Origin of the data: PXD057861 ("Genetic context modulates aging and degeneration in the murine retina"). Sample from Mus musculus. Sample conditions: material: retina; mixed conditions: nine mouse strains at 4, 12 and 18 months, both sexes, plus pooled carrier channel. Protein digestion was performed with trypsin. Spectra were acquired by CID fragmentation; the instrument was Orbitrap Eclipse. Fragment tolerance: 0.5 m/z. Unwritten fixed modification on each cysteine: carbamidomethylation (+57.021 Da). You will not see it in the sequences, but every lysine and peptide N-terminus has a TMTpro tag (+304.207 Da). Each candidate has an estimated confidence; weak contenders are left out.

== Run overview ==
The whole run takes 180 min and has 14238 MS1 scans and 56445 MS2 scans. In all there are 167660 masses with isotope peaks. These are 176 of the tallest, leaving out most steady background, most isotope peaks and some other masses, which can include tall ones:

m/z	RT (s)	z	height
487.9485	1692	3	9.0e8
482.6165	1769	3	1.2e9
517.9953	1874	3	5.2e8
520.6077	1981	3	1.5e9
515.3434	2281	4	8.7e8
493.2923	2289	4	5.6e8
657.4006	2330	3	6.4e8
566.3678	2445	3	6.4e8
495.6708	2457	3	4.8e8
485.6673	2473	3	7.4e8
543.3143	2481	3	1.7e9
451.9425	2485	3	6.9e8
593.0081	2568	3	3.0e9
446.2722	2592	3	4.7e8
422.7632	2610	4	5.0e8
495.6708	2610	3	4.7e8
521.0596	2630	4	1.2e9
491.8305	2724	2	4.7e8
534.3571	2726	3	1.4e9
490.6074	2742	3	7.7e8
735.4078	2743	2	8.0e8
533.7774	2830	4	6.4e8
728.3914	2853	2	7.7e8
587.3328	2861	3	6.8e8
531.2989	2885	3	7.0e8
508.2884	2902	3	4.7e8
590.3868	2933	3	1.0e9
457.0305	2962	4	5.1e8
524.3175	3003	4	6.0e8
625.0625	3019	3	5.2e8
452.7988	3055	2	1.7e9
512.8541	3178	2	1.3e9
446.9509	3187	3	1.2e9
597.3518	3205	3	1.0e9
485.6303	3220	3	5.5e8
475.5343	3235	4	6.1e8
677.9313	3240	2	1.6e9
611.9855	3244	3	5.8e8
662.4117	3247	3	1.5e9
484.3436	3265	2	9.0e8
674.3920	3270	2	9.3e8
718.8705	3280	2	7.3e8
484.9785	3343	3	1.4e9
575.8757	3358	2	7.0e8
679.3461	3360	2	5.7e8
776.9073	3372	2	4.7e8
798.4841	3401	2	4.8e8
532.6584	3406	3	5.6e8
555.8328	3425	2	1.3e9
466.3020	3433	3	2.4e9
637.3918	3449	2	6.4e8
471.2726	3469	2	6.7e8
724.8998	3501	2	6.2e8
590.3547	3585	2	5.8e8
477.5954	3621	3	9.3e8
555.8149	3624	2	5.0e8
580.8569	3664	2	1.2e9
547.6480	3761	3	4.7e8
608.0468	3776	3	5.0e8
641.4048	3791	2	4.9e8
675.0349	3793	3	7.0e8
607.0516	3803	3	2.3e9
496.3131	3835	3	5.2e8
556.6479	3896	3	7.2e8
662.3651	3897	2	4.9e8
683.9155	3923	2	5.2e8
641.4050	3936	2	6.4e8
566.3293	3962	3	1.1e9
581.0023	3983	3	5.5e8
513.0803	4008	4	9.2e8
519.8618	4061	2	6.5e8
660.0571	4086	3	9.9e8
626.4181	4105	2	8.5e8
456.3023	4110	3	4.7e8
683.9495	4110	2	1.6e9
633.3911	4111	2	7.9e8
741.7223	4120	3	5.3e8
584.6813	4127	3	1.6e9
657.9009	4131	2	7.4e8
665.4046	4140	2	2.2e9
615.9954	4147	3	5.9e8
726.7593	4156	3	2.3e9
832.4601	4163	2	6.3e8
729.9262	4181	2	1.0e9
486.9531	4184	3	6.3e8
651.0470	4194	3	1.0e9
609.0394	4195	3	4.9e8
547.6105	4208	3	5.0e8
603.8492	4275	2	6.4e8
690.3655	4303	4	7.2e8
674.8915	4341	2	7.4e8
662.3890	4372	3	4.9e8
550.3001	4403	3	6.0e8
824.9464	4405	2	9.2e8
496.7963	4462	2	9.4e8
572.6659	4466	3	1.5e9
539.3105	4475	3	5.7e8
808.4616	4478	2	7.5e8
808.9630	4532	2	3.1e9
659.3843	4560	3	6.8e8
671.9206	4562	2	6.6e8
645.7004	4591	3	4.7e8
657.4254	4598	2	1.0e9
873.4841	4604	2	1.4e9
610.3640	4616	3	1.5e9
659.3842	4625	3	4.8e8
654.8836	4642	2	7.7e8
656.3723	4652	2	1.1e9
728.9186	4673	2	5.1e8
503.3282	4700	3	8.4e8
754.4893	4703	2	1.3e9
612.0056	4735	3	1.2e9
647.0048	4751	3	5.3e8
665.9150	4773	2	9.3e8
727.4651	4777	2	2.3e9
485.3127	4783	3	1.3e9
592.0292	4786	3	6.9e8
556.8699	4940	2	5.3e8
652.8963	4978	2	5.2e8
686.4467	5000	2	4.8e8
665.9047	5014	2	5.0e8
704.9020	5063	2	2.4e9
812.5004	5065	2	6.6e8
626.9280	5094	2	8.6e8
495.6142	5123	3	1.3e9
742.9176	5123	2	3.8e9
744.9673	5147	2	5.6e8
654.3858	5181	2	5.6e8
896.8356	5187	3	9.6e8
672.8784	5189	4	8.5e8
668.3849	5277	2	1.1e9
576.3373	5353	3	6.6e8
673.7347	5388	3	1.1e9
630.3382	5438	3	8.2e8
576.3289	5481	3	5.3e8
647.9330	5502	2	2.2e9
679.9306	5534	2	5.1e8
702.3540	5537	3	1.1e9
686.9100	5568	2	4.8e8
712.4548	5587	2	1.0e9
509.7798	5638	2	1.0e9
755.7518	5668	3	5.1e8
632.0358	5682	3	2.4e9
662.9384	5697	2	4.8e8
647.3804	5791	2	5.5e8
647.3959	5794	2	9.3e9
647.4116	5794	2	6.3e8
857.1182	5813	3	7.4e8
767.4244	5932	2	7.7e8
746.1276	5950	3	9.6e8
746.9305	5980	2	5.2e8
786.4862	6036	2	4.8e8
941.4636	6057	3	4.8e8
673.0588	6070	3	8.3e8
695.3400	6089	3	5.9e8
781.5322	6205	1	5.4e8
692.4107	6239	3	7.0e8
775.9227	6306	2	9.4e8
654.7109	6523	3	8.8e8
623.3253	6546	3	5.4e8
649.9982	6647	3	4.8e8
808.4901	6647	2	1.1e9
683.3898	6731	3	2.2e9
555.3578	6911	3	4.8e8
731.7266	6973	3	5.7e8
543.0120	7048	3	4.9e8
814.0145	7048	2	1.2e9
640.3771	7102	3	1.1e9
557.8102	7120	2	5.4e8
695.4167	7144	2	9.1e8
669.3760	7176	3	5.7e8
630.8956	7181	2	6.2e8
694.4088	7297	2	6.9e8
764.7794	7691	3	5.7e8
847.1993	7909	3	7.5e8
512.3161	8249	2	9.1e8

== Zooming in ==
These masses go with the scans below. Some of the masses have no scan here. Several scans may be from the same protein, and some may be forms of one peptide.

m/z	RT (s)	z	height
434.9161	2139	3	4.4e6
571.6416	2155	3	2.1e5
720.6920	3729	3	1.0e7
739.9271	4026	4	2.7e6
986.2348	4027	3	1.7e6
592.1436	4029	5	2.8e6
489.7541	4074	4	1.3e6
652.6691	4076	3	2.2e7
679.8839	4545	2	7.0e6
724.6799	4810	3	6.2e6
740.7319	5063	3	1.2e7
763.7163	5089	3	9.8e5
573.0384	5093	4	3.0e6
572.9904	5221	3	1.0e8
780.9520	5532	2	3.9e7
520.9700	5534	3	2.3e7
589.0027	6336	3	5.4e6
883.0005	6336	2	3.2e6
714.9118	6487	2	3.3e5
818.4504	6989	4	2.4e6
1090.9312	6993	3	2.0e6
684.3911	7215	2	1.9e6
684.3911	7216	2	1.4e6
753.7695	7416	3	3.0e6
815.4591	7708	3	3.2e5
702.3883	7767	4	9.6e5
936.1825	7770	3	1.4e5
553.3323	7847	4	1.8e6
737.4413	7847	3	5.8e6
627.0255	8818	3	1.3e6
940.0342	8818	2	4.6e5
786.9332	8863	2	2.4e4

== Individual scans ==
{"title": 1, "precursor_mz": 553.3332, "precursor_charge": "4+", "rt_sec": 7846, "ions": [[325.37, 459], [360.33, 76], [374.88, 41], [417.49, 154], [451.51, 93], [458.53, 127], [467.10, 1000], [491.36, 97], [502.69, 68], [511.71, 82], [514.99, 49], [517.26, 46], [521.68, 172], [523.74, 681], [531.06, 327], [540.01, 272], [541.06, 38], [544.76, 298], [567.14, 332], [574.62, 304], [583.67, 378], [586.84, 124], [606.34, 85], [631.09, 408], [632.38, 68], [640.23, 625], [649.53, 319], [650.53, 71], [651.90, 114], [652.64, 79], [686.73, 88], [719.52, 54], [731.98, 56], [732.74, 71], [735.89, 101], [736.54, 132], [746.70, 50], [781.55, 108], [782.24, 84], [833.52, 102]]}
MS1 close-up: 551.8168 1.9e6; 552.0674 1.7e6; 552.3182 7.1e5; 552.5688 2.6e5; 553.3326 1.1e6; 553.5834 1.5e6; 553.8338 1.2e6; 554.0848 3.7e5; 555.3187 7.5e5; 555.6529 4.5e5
Annotated peaks: {"y1+ +K": 451.51, "y3+ +PT": 649.53, "y3++": 325.37, "y4++ +V": 374.88, "y7++ +GLC": 540.01, "y8++ +S": 583.67, "y9++ +L": 640.23, "y11++ +NV": 746.70, "b3+ +STL": 606.34, "b4+ +L": 719.52, "b5+ +N": 833.52, "b5++": 417.49, "b7++ +VL": 523.74, "b8++ +S": 567.14, "b10++ +GL": 651.90, "b11++ +C": 731.98, "b12++ +V": 781.55, "y3-NH3+": 632.38, "y3+ M+1": 650.53}
Top candidate: STLLNVLSGLCVPTK [firm]
Source protein: ABC-type organic anion transporter ABCA8A (Abca8a, Q8K442)

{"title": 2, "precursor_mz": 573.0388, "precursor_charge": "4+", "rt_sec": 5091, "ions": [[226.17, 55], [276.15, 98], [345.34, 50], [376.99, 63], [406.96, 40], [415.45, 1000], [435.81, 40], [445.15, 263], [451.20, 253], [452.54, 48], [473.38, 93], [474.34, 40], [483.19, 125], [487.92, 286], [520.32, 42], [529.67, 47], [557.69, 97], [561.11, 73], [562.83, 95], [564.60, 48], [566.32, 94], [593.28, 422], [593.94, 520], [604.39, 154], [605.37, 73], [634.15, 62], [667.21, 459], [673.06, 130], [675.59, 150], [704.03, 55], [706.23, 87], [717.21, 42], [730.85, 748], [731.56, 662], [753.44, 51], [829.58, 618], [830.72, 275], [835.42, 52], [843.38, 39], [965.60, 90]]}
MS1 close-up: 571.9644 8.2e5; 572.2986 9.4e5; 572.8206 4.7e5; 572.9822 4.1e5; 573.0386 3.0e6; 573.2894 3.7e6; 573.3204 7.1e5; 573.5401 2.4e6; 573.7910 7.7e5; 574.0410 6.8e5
Annotated peaks: {"y3+ +AVR": 345.34, "y4+ +Q": 473.38, "y5+ +M": 604.39, "y7+ +PQ": 829.58, "y7++": 415.45, "b6++": 557.69, "b7++ +A": 593.28, "b8++ +F": 667.21, "b9++ +Q": 730.85, "y4+ M+1": 474.34, "y5+ M+1": 605.37, "y7+ M+1": 830.72}
Top candidate: HWNEWGAFQPQMQAVR [firm]
Source protein: Beta-crystallin B1 (Crybb1, Q9WVJ5)

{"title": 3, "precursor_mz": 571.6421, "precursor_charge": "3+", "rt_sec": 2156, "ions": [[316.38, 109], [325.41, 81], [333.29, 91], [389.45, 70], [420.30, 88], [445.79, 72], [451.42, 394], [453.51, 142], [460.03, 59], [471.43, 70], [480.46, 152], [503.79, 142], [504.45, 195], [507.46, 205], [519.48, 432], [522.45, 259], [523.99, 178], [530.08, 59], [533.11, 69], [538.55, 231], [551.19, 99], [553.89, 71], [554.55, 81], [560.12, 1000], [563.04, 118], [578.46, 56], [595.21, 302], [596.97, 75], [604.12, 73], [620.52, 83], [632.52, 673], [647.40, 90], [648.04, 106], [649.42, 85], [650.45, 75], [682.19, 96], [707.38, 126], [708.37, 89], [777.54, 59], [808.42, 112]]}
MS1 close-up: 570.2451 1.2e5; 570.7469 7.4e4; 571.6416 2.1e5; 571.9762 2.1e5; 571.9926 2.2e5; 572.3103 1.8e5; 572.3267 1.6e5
Annotated peaks: {"y3+ +GTR": 333.29, "y4+ +S": 420.30, "y6+ +LS": 620.52, "y7+ +S": 707.38, "y8+ +T": 808.42, "y10++ +QQ": 533.11, "b3+ +ATT": 578.46, "b4+ +A": 649.42, "b5+ +Q": 777.54, "b7++ +QT": 503.79, "b9++ +SL": 604.12, "b10++ +S": 647.40, "y10-H2O++": 523.99, "b8-H2O++": 538.55, "b9-H2O++": 595.21}
Top candidate: ATTAQQTSLSSGTR [firm]
Source protein: SURP and G-patch domain-containing protein 2 (Sugp2, Q8CH09)

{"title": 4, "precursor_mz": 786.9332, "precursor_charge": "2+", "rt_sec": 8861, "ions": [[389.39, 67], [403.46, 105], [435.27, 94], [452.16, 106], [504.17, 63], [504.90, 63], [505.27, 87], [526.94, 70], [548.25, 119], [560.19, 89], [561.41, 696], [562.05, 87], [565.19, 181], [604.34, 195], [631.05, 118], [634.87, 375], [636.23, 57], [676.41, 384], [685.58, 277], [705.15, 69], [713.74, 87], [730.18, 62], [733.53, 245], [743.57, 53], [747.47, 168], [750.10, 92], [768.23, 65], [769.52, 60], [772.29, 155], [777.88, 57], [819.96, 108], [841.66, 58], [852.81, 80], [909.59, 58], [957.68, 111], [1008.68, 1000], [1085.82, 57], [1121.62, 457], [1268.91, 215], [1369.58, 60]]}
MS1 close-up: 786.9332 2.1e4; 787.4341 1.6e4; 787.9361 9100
Annotated peaks: {"y5+": 565.19, "b6+": 909.59, "b7+ +V": 1008.68, "b9+ +IF": 1268.91, "b10+ +T": 1369.58, "y4-NH3+": 435.27, "y5-NH3+": 548.25, "b3-H2O+": 636.23, "y4+ or b1+": 452.16, "y11+ or b8+": 1121.62, "precursor-H2O++": 777.88}
Top candidate: FSDVVGVIFTNA [firm]
Source protein: ABC-type organic anion transporter ABCA8A (Abca8a, Q8K442)

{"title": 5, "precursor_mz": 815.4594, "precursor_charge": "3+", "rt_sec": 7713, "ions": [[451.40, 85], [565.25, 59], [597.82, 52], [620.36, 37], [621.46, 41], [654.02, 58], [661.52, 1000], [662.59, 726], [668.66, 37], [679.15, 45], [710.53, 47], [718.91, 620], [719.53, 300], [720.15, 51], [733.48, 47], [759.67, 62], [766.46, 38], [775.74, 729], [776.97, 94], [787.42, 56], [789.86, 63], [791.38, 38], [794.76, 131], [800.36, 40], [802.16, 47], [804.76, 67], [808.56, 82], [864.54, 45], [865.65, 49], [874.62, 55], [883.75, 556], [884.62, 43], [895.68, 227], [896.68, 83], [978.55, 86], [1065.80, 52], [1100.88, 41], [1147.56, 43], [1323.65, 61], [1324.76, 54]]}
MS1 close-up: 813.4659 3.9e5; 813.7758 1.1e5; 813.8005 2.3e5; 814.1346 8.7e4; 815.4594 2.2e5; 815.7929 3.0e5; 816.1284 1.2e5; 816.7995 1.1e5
Annotated peaks: {"y1+ +K": 451.40, "y3+ +PL": 661.52, "y4+ +F": 808.56, "y5+ +S": 895.68, "b4+": 733.48, "b5+ +M": 864.54, "b6+ +N": 978.55, "b8++ +SE": 597.82, "b9+ +E": 1323.65, "b10++ +L": 718.91, "b11++ +I": 775.74, "b11-H2O++": 766.46, "b13-H2O++": 883.75, "y5+ M+1": 896.68, "b9+ M+1": 1324.76}
Top candidate: ELSVMNSEELISFPLK [firm]
Source protein: ATPase MORC2A (Morc2a, Q69ZX6)

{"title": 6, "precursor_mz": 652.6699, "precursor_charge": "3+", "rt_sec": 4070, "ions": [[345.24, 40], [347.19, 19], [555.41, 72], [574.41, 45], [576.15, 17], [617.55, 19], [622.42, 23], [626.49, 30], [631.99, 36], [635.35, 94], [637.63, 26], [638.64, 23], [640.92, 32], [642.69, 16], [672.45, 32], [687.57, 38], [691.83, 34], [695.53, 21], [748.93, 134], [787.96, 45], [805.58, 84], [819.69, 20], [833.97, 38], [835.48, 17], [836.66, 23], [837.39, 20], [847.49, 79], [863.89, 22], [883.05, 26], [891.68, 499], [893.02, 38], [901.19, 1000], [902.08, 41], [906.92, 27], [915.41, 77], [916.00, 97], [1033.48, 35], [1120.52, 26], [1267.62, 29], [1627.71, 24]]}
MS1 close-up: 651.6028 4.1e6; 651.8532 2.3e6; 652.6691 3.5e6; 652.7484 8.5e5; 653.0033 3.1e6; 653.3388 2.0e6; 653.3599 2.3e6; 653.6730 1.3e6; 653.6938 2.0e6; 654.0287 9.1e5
Annotated peaks: {"y3+ +GDR": 347.19, "y5+ +NL": 574.41, "y6+ +L": 687.57, "y7+ +C": 847.49, "y9+ +GE": 1033.48, "y10+ +S": 1120.52, "y11+ +F": 1267.62, "b3++ +RVE": 345.24, "b4+ +F": 836.66, "b7++ +SGE": 555.41, "b8++ +C": 635.35, "b9++ +L": 691.83, "b11++ +NL": 805.58, "b12++ +G": 833.97, "b13++ +D": 891.68, "b3-NH3+": 672.45, "b8-H2O++": 626.49}
Top candidate: RVEFSGECLNLGDR [firm]
Source protein: Beta-crystallin B1 (Crybb1, Q9WVJ5)

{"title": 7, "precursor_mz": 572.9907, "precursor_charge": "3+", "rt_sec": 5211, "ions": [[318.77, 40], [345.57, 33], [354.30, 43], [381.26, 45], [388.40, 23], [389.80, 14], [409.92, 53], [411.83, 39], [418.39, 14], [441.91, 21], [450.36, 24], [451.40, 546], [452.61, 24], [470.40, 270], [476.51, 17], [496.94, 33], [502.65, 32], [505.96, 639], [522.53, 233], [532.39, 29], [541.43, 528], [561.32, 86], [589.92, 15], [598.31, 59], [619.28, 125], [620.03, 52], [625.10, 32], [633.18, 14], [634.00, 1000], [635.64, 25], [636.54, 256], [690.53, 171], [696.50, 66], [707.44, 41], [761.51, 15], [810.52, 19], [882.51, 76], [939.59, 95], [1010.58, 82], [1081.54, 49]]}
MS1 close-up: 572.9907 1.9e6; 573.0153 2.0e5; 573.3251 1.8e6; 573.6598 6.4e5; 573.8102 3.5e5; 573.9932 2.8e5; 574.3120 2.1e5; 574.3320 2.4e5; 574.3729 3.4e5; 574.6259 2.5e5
Annotated peaks: {"y1+ +K": 451.40, "y2+ +A": 522.53, "y3+ +N": 636.54, "y3++": 318.77, "y4+ +A": 707.44, "y4++": 354.30, "b3+ +YLD": 696.50, "b4+ +W": 882.51, "b5+ +G": 939.59, "b5++": 470.40, "b6+ +A": 1010.58, "b6++": 505.96, "b7+ +A": 1081.54, "b7++": 541.43, "b8++ +N": 598.31, "b9++ +A": 634.00, "y4-NH3+": 690.53, "b6-H2O++": 496.94, "b7-H2O++": 532.39}
Top candidate: YLDWGAANAK [firm]
Source protein: Gamma-crystallin B (Crygb, P04344)

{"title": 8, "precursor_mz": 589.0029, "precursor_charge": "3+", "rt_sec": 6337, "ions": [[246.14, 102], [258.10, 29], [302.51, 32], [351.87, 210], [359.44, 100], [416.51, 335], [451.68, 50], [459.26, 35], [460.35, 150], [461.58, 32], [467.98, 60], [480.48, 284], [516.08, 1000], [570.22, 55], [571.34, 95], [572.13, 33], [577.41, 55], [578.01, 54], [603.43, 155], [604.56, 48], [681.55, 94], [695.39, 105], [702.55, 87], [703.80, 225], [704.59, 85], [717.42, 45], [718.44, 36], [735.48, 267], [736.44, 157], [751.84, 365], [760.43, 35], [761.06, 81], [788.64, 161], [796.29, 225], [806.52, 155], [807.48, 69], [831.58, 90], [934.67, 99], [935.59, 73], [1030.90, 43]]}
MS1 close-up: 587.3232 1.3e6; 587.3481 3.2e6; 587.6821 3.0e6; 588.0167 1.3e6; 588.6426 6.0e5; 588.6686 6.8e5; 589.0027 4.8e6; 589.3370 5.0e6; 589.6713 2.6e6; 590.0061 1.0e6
Annotated peaks: {"y2+ +AR": 246.14, "y4+ +TI": 460.35, "y6+ +FQ": 735.48, "y7+ +A": 806.52, "y8+ +Q": 934.67, "y8++": 467.98, "b3+ +AIN": 603.43, "b4+ +V": 702.55, "b4++": 351.87, "b5+ +E": 831.58, "b5++": 416.51, "b6++ +Q": 480.48, "b7++ +A": 516.08, "b10++ +FQT": 703.80, "b11++ +I": 760.43, "b12++ +A": 796.29, "y5-NH3+": 571.34, "y6-H2O+": 717.42, "b11-H2O++": 751.84, "y3+ or y6-H2O++": 359.44, "b3+ M+1": 604.56, "y6+ M+1": 736.44, "y7+ M+1": 807.48, "y8+ M+1": 935.59}
Top candidate: AINVEQAFQTIAR [firm]
Source protein: Ras-related protein Rab-7a (Rab7a, P51150)

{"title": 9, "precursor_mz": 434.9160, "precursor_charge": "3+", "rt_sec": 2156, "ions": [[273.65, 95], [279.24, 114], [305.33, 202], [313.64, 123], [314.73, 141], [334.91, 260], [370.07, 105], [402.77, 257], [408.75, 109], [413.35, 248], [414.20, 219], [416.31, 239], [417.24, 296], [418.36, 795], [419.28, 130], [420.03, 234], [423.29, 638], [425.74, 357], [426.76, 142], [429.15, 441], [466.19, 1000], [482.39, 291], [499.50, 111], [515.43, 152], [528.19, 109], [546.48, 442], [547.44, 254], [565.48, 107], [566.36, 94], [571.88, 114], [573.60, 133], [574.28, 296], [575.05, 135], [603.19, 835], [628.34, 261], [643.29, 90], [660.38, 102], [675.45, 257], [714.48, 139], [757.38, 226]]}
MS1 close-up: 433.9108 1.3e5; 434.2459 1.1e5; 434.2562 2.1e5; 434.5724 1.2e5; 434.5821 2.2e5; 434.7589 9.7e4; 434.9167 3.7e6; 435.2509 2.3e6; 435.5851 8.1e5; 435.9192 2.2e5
Annotated peaks: {"y3+ +LER": 417.24, "y5+ +GE": 603.19, "y6+ +G": 660.38, "b3+ or y4+": 546.48, "b4+ or y6-NH3+": 643.29, "y7+ or b6+": 757.38, "precursor-H2O+++": 429.15}
Top candidate: ALGPGGELER [good]
Source protein: Vacuolar ATPase assembly protein VMA12 (Vma12, Q5SYH2)

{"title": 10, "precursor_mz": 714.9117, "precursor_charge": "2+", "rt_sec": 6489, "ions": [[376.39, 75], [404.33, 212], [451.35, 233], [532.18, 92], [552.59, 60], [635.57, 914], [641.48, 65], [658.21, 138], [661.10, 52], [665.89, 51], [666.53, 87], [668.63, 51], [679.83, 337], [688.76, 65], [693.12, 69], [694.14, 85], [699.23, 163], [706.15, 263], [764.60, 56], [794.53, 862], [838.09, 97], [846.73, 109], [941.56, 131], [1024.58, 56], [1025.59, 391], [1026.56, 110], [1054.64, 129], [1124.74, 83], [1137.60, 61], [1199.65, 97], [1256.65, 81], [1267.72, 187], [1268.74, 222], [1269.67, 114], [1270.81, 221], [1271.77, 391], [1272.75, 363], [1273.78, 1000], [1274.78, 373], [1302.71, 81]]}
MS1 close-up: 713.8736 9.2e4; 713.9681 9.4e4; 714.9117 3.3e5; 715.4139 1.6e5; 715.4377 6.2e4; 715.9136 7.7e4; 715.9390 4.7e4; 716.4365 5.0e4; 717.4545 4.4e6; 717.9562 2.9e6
Annotated peaks: {"y5+": 635.57, "y8+ +QFD": 1025.59, "b1+ +V": 404.33, "b4+ +QFD": 794.53, "b5+ +F": 941.56, "b6+ +L": 1054.64, "b7-H2O+": 1137.60, "a1+": 376.39, "precursor-H2O++": 706.15, "y8+ M+1": 1026.56}
Top candidate: VQFDFLTVR [firm]
Source protein: ABC-type organic anion transporter ABCA8A (Abca8a, Q8K442) (or a close relative)

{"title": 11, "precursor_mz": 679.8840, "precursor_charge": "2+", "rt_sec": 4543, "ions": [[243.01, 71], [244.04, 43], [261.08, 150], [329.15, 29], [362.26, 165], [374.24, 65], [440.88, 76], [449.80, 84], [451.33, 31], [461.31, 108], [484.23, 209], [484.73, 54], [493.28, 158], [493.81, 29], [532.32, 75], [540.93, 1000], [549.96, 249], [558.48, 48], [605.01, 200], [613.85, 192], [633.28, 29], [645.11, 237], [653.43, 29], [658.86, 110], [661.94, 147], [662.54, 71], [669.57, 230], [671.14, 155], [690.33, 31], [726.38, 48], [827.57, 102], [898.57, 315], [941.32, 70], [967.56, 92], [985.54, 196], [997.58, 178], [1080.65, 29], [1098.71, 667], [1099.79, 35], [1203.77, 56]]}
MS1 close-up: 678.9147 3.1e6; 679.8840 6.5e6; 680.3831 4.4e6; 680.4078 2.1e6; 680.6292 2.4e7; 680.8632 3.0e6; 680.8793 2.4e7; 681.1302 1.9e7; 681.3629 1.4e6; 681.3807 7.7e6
Annotated peaks: {"y2+ +QN": 261.08, "y3+ +L": 374.24, "y4+ +S": 461.31, "y5+ +A": 532.32, "y6+ +T": 633.28, "y7+ +G": 690.33, "y10+ +PPL": 997.58, "b1+ +G": 362.26, "b4+ +PPL": 669.57, "b5+ +G": 726.38, "b6+ +T": 827.57, "b7+ +A": 898.57, "b8+ +S": 985.54, "b9+ +L": 1098.71, "b8-H2O+": 967.56, "b9-H2O+": 1080.65, "precursor-H2O++": 671.14, "b9+ M+1": 1099.79}
Top candidate: GPPLGTASLQN [firm]
Source protein: IMP dehydrogenase (Impdh1, F6XXH9)

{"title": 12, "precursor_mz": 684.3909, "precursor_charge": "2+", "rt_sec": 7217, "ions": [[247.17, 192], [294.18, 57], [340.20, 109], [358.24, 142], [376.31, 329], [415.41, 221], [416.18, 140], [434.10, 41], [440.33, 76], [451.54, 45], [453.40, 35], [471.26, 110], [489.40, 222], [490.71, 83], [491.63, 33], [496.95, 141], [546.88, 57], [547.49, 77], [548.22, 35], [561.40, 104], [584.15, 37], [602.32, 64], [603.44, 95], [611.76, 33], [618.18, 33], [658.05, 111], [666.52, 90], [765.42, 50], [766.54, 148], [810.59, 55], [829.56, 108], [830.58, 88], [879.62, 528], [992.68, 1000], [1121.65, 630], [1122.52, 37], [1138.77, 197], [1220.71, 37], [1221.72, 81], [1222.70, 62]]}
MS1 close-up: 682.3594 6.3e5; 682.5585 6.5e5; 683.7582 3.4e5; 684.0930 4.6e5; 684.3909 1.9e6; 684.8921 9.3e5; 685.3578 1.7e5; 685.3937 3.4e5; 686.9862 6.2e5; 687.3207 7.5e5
Annotated peaks: {"y2+ +VE": 247.17, "y6+": 766.54, "y7+ +I": 879.62, "b2+ +AL": 489.40, "b3+ +I": 602.32, "b5+ +VQ": 829.56, "b7+ +YE": 1121.65, "b8+ +V": 1220.71, "y3-H2O+": 358.24, "b2-H2O+": 471.26, "y3+ or b1+": 376.31, "y8+ or b6+": 992.68, "b7+ M+1": 1122.52}
Top candidate: ALIVQYEVE [firm]
Source protein: Kinesin-associated protein 3 (Kifap3, P70188)

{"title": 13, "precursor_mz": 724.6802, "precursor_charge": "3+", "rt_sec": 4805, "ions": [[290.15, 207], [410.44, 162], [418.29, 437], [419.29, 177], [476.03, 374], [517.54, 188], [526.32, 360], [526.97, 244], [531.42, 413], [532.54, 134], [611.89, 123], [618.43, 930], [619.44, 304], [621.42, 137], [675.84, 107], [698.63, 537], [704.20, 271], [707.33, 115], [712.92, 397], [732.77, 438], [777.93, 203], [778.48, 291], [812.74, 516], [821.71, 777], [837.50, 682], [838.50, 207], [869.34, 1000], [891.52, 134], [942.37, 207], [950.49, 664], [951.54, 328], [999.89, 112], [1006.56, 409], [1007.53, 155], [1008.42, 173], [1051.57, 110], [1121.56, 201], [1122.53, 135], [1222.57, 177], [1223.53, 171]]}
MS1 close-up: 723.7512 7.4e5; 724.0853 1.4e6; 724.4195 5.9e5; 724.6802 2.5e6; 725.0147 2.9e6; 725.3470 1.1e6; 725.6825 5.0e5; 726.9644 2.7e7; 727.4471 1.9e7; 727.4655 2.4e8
Annotated peaks: {"y2+ +DR": 290.15, "y3+ +Q": 418.29, "y4+ +L": 531.42, "y5+ +S": 618.43, "y7+ +CL": 891.52, "y8+ +D": 1006.56, "y9+ +D": 1121.56, "y10+ +T": 1222.57, "y10++": 611.89, "y12++ +EI": 732.77, "b3+ +GQM": 621.42, "b5+ +SE": 837.50, "b6+ +I": 950.49, "b7+ +T": 1051.57, "b11++": 777.93, "b12++ +S": 821.71, "b14++ +LQ": 942.37, "b15++ +D": 999.89, "b12-H2O++": 812.74, "y4+ M+1": 532.54, "y5+ M+1": 619.44, "b5+ M+1": 838.50, "b6+ M+1": 951.54, "y8+ M+1": 1007.53, "y9+ M+1": 1122.53, "y10+ M+1": 1223.53}
Top candidate: GQMSEITDDCLSLQDR [firm]
Source protein: Gamma-crystallin B (Crygb, P04344)

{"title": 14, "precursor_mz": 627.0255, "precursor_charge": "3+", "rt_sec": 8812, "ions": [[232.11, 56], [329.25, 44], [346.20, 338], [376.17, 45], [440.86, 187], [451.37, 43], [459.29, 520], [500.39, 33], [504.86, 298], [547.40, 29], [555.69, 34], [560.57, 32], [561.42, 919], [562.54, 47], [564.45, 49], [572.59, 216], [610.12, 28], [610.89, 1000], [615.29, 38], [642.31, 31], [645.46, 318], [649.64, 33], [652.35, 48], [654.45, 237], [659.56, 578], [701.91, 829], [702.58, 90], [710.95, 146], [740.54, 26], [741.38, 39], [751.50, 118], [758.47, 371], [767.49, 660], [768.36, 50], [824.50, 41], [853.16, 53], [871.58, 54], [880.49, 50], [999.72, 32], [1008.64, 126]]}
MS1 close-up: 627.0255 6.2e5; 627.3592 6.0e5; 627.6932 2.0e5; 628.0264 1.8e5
Annotated peaks: {"y2+ +GR": 232.11, "y3+ +N": 346.20, "y4+ +L": 459.29, "y6+ +SL": 659.56, "y7+ +V": 758.47, "y8+ +L": 871.58, "y9+ +Q": 999.72, "y9++": 500.39, "b3+ +FAE": 652.35, "b4+ +V": 751.50, "b5+ +E": 880.49, "b5++": 440.86, "b6+ +Q": 1008.64, "b6++": 504.86, "b7++ +L": 561.42, "b8++ +V": 610.89, "b9++ +S": 654.45, "b10++ +L": 710.95, "b11++ +L": 767.49, "b12++ +N": 824.50, "b13++ +G": 853.16, "y3-NH3+": 329.25, "y6-NH3+": 642.31, "y7-H2O+": 740.54, "b9-H2O++": 645.46, "b10-H2O++": 701.91}
Top candidate: FAEVEQLVSLLNGR [firm]
Source protein: ABC-type organic anion transporter ABCA8A (Abca8a, Q8K442)

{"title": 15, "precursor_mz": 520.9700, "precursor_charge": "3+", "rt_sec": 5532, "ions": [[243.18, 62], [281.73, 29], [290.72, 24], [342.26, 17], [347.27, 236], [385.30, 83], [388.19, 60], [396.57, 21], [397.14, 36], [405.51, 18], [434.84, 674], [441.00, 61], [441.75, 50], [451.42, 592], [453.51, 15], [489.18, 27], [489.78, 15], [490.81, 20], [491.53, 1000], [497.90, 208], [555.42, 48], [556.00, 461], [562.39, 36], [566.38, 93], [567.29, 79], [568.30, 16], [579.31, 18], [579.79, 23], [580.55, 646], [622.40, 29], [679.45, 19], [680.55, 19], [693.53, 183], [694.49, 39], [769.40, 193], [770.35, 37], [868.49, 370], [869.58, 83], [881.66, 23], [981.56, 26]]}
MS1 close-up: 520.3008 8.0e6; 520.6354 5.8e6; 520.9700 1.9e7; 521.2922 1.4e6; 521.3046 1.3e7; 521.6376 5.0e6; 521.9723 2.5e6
Annotated peaks: {"y1+ +K": 451.42, "y2+ +E": 580.55, "y2++": 290.72, "y3+ +L": 693.53, "y3++": 347.27, "b3+ +GEM": 622.40, "b4+ +F": 769.40, "b4++": 385.30, "b5+ +V": 868.49, "b5++": 434.84, "b6+ +L": 981.56, "b6++": 491.53, "b7++ +E": 556.00, "y2-H2O+": 562.39, "y3+ M+1": 694.49, "b4+ M+1": 770.35, "b5+ M+1": 869.58}
Top candidate: GEMFVLEK [firm]
Source protein: Beta-crystallin B1 (Crybb1, Q9WVJ5)

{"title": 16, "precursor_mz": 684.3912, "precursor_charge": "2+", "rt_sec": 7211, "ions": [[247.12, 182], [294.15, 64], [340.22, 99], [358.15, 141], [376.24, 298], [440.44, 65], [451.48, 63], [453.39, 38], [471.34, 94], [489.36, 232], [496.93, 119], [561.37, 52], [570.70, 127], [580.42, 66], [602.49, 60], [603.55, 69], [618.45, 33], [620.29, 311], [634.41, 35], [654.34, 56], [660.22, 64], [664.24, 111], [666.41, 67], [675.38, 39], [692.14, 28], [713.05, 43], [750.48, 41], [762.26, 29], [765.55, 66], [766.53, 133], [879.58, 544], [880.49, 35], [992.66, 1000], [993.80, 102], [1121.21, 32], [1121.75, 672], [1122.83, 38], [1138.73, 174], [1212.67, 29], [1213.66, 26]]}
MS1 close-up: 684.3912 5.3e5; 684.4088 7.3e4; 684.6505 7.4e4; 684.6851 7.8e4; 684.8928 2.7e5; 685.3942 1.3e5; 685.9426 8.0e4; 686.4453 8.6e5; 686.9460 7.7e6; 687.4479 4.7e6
The same precursor as scan 12 and at about the same time. Shared peaks include that scan's b2+, b3+, b7+, y2+, y6+ and y7+.
Annotated peaks: {"y2+ +VE": 247.12, "y6+": 766.53, "y7+ +I": 879.58, "b2+ +AL": 489.36, "b3+ +I": 602.49, "b7+": 1121.75, "y3-H2O+": 358.15, "b2-H2O+": 471.34, "y3+ or b1+": 376.24, "y8+ or b6+": 992.66, "precursor-H2O++": 675.38, "y7+ M+1": 880.49, "b7+ M+1": 1122.83}
Top candidate: ALIVQYEVE [good]
Source protein: Kinesin-associated protein 3 (Kifap3, P70188)

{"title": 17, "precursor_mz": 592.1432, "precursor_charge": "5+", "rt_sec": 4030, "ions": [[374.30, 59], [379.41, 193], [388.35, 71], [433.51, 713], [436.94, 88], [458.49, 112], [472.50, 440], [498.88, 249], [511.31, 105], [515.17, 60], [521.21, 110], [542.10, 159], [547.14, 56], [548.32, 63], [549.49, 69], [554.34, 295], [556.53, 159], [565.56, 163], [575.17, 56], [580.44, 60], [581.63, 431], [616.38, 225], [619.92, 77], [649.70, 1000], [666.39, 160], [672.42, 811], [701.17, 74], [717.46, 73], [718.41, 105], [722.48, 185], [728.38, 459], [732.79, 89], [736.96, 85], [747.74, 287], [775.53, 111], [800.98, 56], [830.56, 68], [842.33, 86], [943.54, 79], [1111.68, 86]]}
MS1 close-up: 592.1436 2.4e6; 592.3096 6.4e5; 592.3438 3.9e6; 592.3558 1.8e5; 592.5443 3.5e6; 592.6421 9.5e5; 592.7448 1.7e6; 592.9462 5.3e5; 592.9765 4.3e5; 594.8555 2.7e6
Annotated peaks: {"y8++": 565.56, "y10++ +PA": 649.70, "y16+++": 616.38, "y20+++": 728.38, "y24+++": 842.33, "b5+": 718.41, "b6+ +G": 775.53, "b6++": 388.35, "b7++ +P": 436.94, "b10+ +APA": 1111.68, "b14++": 732.79, "b16++ +PV": 830.56, "b2+ or y1-H2O+": 433.51, "y6++ or b8++": 472.50, "b10++ or y8-H2O++": 556.53, "y18+++ or y4-H2O+": 672.42}
Top candidate: GAPSTGPAPAPGPTPVPASVPRPAAK [good]
Source protein: Beta-crystallin B1 (Crybb1, Q9WVJ5)

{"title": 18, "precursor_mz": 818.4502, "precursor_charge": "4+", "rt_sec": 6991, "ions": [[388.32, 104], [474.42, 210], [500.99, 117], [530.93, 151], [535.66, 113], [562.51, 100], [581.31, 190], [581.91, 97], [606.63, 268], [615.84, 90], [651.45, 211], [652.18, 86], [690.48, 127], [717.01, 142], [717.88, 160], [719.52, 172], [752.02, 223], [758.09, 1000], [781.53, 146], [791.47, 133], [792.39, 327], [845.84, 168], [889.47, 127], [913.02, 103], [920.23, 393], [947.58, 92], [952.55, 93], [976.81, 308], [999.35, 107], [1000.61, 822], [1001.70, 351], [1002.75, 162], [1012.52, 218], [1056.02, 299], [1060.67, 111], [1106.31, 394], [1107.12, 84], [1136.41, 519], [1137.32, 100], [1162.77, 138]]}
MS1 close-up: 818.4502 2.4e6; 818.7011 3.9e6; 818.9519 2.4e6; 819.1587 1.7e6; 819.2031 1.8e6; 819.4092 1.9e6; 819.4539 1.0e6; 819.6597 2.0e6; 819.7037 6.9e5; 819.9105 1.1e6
Annotated peaks: {"y5+": 606.63, "y6+ +I": 719.52, "y9+ +PAI": 1000.61, "y9++": 500.99, "y10++ +K": 717.01, "y11++ +E": 781.53, "y12++ +Q": 845.84, "y14++ +DF": 976.81, "y15++ +A": 1012.52, "y16++ +S": 1056.02, "y17++ +T": 1106.31, "y18++ +L": 1162.77, "b6+": 947.58, "b7+ +L": 1060.67, "b12++": 791.47, "b14++ +QE": 920.23, "b15++ +K": 1136.41, "a2+": 562.51, "y9+ M+1": 1001.70}
Top candidate: VWTANALTSADFQEKPAIIASCLR [firm]
Source protein: ABC-type organic anion transporter ABCA8A (Abca8a, Q8K442)

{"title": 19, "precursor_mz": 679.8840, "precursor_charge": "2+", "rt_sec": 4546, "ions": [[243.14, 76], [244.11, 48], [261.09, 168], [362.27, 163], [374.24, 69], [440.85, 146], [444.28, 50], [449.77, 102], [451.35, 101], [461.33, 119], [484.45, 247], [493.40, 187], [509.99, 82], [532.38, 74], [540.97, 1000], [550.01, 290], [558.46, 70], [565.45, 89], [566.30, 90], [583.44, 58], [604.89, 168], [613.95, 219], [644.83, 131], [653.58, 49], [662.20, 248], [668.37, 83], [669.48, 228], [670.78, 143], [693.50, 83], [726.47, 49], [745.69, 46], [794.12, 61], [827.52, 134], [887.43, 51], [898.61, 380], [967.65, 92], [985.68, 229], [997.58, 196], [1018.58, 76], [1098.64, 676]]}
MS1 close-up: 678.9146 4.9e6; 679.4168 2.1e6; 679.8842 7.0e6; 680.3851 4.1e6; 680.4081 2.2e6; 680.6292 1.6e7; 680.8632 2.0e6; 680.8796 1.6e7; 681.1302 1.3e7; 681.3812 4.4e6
Same precursor as scan 11 and at about the same time. The peaks in common include scan 11's b7+, b8+, b9+, y2+, y3+, y4+, y5+ and y10+.
Annotated peaks: {"y2+ +QN": 261.09, "y3+ +L": 374.24, "y4+ +S": 461.33, "y5+ +A": 532.38, "y10+": 997.58, "b1+ +G": 362.27, "b4+ +PPL": 669.48, "b5+ +G": 726.47, "b6+ +T": 827.52, "b7+ +A": 898.61, "b8+ +S": 985.68, "b9+ +L": 1098.64, "y2-H2O+": 243.14, "y4-NH3+": 444.28, "b8-H2O+": 967.65, "precursor-H2O++": 670.78}
Top candidate: GPPLGTASLQN [firm]
Source protein: IMP dehydrogenase (Impdh1, F6XXH9)

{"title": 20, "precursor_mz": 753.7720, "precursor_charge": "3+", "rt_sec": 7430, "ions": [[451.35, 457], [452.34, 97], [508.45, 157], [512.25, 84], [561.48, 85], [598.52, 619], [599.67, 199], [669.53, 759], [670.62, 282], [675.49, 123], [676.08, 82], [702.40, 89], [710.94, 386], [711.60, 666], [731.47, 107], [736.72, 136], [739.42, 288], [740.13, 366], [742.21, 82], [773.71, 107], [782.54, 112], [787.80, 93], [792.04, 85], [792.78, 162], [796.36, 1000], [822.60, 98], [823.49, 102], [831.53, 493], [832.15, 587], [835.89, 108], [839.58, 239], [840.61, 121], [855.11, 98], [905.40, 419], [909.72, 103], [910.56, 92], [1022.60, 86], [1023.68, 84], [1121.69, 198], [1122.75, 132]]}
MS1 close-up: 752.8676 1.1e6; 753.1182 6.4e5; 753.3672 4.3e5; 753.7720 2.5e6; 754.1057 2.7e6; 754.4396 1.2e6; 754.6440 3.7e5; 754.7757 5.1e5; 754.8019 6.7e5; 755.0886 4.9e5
Annotated peaks: {"y1+ +K": 451.35, "y2+ +F": 598.52, "y3+ +A": 669.53, "y4+ +I": 782.54, "y5+ +G": 839.58, "y6+ +A": 910.56, "y10++": 676.08, "b7+": 1022.60, "b8+ +V": 1121.69, "b8++": 561.48, "b10++ +NN": 675.49, "b11++ +A": 710.94, "b12++ +G": 739.42, "b13++ +I": 796.36, "b14++ +A": 831.53, "b15++ +F": 905.40, "b14-H2O++ or y5-NH3+": 822.60, "y1+ M+1": 452.34, "y2+ M+1": 599.67, "y3+ M+1": 670.62, "y5+ M+1": 840.61, "b8+ M+1": 1122.75}
Top candidate: YGGLDVLVNNAGIAFK [firm]
Source protein: Carbonyl reductase [NADPH] 1 (Cbr1, P48758)

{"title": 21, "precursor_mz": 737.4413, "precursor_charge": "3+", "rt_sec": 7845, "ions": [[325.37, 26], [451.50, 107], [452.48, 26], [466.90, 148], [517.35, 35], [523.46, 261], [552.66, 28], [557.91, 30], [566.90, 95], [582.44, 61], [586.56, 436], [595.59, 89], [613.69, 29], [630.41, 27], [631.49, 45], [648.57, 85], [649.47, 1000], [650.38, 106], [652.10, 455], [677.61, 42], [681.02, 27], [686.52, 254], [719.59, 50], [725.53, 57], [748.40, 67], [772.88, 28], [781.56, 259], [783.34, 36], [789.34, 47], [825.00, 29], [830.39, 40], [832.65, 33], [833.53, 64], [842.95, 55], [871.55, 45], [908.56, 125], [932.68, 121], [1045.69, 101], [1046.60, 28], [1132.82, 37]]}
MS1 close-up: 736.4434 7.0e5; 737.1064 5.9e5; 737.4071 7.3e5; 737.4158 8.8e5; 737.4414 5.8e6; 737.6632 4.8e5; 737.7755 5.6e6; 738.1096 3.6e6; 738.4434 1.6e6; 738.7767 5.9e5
Same neutral mass as scan 1, at another charge and at about the same time. The peaks in common include that scan's b5+, b7++, b8++, b10++, b12++, y1+, y3+ and y3++.
Annotated peaks: {"y1+ +K": 451.50, "y3+ +PT": 649.47, "y3++": 325.37, "y4+ +V": 748.40, "y5+ +C": 908.56, "b4+": 719.59, "b5+ +N": 833.53, "b6+ +V": 932.68, "b6++": 466.90, "b7+ +L": 1045.69, "b7++": 523.46, "b8+ +S": 1132.82, "b8++": 566.90, "b9++ +G": 595.59, "b10++ +L": 652.10, "b12++ +CV": 781.56, "b8-H2O++": 557.91, "b9-H2O++": 586.56, "b14-H2O++": 871.55, "y1+ M+1": 452.48, "y3+ M+1": 650.38, "b7+ M+1": 1046.60}
Top candidate: STLLNVLSGLCVPTK [firm]
Source protein: ABC-type organic anion transporter ABCA8A (Abca8a, Q8K442)

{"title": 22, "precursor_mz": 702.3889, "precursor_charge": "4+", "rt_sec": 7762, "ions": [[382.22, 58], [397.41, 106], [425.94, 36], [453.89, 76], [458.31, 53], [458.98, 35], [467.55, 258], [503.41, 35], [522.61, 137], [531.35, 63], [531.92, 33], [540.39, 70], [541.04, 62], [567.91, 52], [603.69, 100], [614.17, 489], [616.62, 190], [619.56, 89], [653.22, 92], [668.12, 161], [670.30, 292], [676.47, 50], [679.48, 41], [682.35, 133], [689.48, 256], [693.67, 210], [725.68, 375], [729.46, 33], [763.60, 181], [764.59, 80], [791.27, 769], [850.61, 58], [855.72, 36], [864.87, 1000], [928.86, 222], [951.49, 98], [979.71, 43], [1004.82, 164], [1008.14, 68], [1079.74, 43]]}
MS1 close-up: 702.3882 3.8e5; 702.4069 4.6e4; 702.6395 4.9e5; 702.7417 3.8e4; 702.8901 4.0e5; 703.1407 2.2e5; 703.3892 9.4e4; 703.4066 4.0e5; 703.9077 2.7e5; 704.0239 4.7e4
Annotated peaks: {"y4++": 397.41, "y5++ +L": 453.89, "y7++ +DI": 567.91, "y8++ +A": 603.69, "y9++ +E": 668.12, "y10++ +D": 725.68, "y11++ +M": 791.27, "y12++ +F": 864.87, "y13++ +Q": 928.86, "y13+++": 619.56, "y14+++ +T": 653.22, "y15+++ +S": 682.35, "b2+ +VV": 503.41, "b3+ +L": 616.62, "b4+ +F": 763.60, "b5+ +S": 850.61, "b7+ +TQ": 1079.74, "b8++ +F": 614.17, "b9++ +M": 679.48, "b4+ M+1": 764.59}
Top candidate: VVLFSTQFMDEADILADRK [good] or VIVFSTQFMDEADILADRK [speculative]
The fragments do not clearly separate these candidates.
Source protein: ABC-type organic anion transporter ABCA8A (Abca8a, Q8K442) (or a close relative)

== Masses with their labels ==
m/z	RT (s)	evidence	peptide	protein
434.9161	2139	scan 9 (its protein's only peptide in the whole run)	ALGPGGELER	Vma12 (rests on one peptide)
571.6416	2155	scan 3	ATTAQQTSLSSGTR	Sugp2
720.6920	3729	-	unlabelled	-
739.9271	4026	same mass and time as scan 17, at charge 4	GAPSTGPAPAPGPTPVPASVPRPAAK	Crybb1
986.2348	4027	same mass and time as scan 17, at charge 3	GAPSTGPAPAPGPTPVPASVPRPAAK	Crybb1
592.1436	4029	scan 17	GAPSTGPAPAPGPTPVPASVPRPAAK	Crybb1
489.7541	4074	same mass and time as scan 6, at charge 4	RVEFSGECLNLGDR	Crybb1
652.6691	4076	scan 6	RVEFSGECLNLGDR	Crybb1
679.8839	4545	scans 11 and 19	GPPLGTASLQN	Impdh1
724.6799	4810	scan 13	GQMSEITDDCLSLQDR	Crygb
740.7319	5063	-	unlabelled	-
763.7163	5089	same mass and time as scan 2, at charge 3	HWNEWGAFQPQMQAVR	Crybb1
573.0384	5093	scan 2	HWNEWGAFQPQMQAVR	Crybb1
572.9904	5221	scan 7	YLDWGAANAK	Crygb
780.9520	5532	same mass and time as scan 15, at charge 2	GEMFVLEK	Crybb1
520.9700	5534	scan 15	GEMFVLEK	Crybb1
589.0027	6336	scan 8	AINVEQAFQTIAR	Rab7a
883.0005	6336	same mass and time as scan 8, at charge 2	AINVEQAFQTIAR	Rab7a
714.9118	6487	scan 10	VQFDFLTVR	Abca8a (or a close relative)
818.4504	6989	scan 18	VWTANALTSADFQEKPAIIASCLR	Abca8a
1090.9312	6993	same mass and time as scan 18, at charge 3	VWTANALTSADFQEKPAIIASCLR	Abca8a
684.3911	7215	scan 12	ALIVQYEVE	Kifap3
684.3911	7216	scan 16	ALIVQYEVE	Kifap3
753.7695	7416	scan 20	YGGLDVLVNNAGIAFK	Cbr1
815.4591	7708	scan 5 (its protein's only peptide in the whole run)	ELSVMNSEELISFPLK	Morc2a (rests on one peptide)
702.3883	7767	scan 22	VVLFSTQFMDEADILADRK	Abca8a (or a close relative)
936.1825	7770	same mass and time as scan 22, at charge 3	VVLFSTQFMDEADILADRK	Abca8a (or a close relative)
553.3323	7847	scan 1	STLLNVLSGLCVPTK	Abca8a
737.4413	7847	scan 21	STLLNVLSGLCVPTK	Abca8a
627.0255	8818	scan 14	FAEVEQLVSLLNGR	Abca8a
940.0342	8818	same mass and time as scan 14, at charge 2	FAEVEQLVSLLNGR	Abca8a
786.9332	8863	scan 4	FSDVVGVIFTNA	Abca8a

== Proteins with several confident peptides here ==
- Scans 1, 4, 10, 14, 18, 21 and 22: 6 peptides of ABC-type organic anion transporter ABCA8A (Abca8a, Q8K442). These scans cover residues 121-132, 521-535, 566-574, 665-683, 816-829 and 1262-1285 of its 1620 residues. 2 of the peptides could also come from a close relative.
- Scans 2, 6, 15 and 17: 4 peptides of Beta-crystallin B1 (Crybb1, Q9WVJ5). These scans cover residues 23-48, 71-84, 109-116 and 213-228 of its 250 residues.
- Scans 7 and 13: 2 peptides of Gamma-crystallin B (Crygb, P04344). These scans cover residues 101-116 and 155-164 of its 175 residues.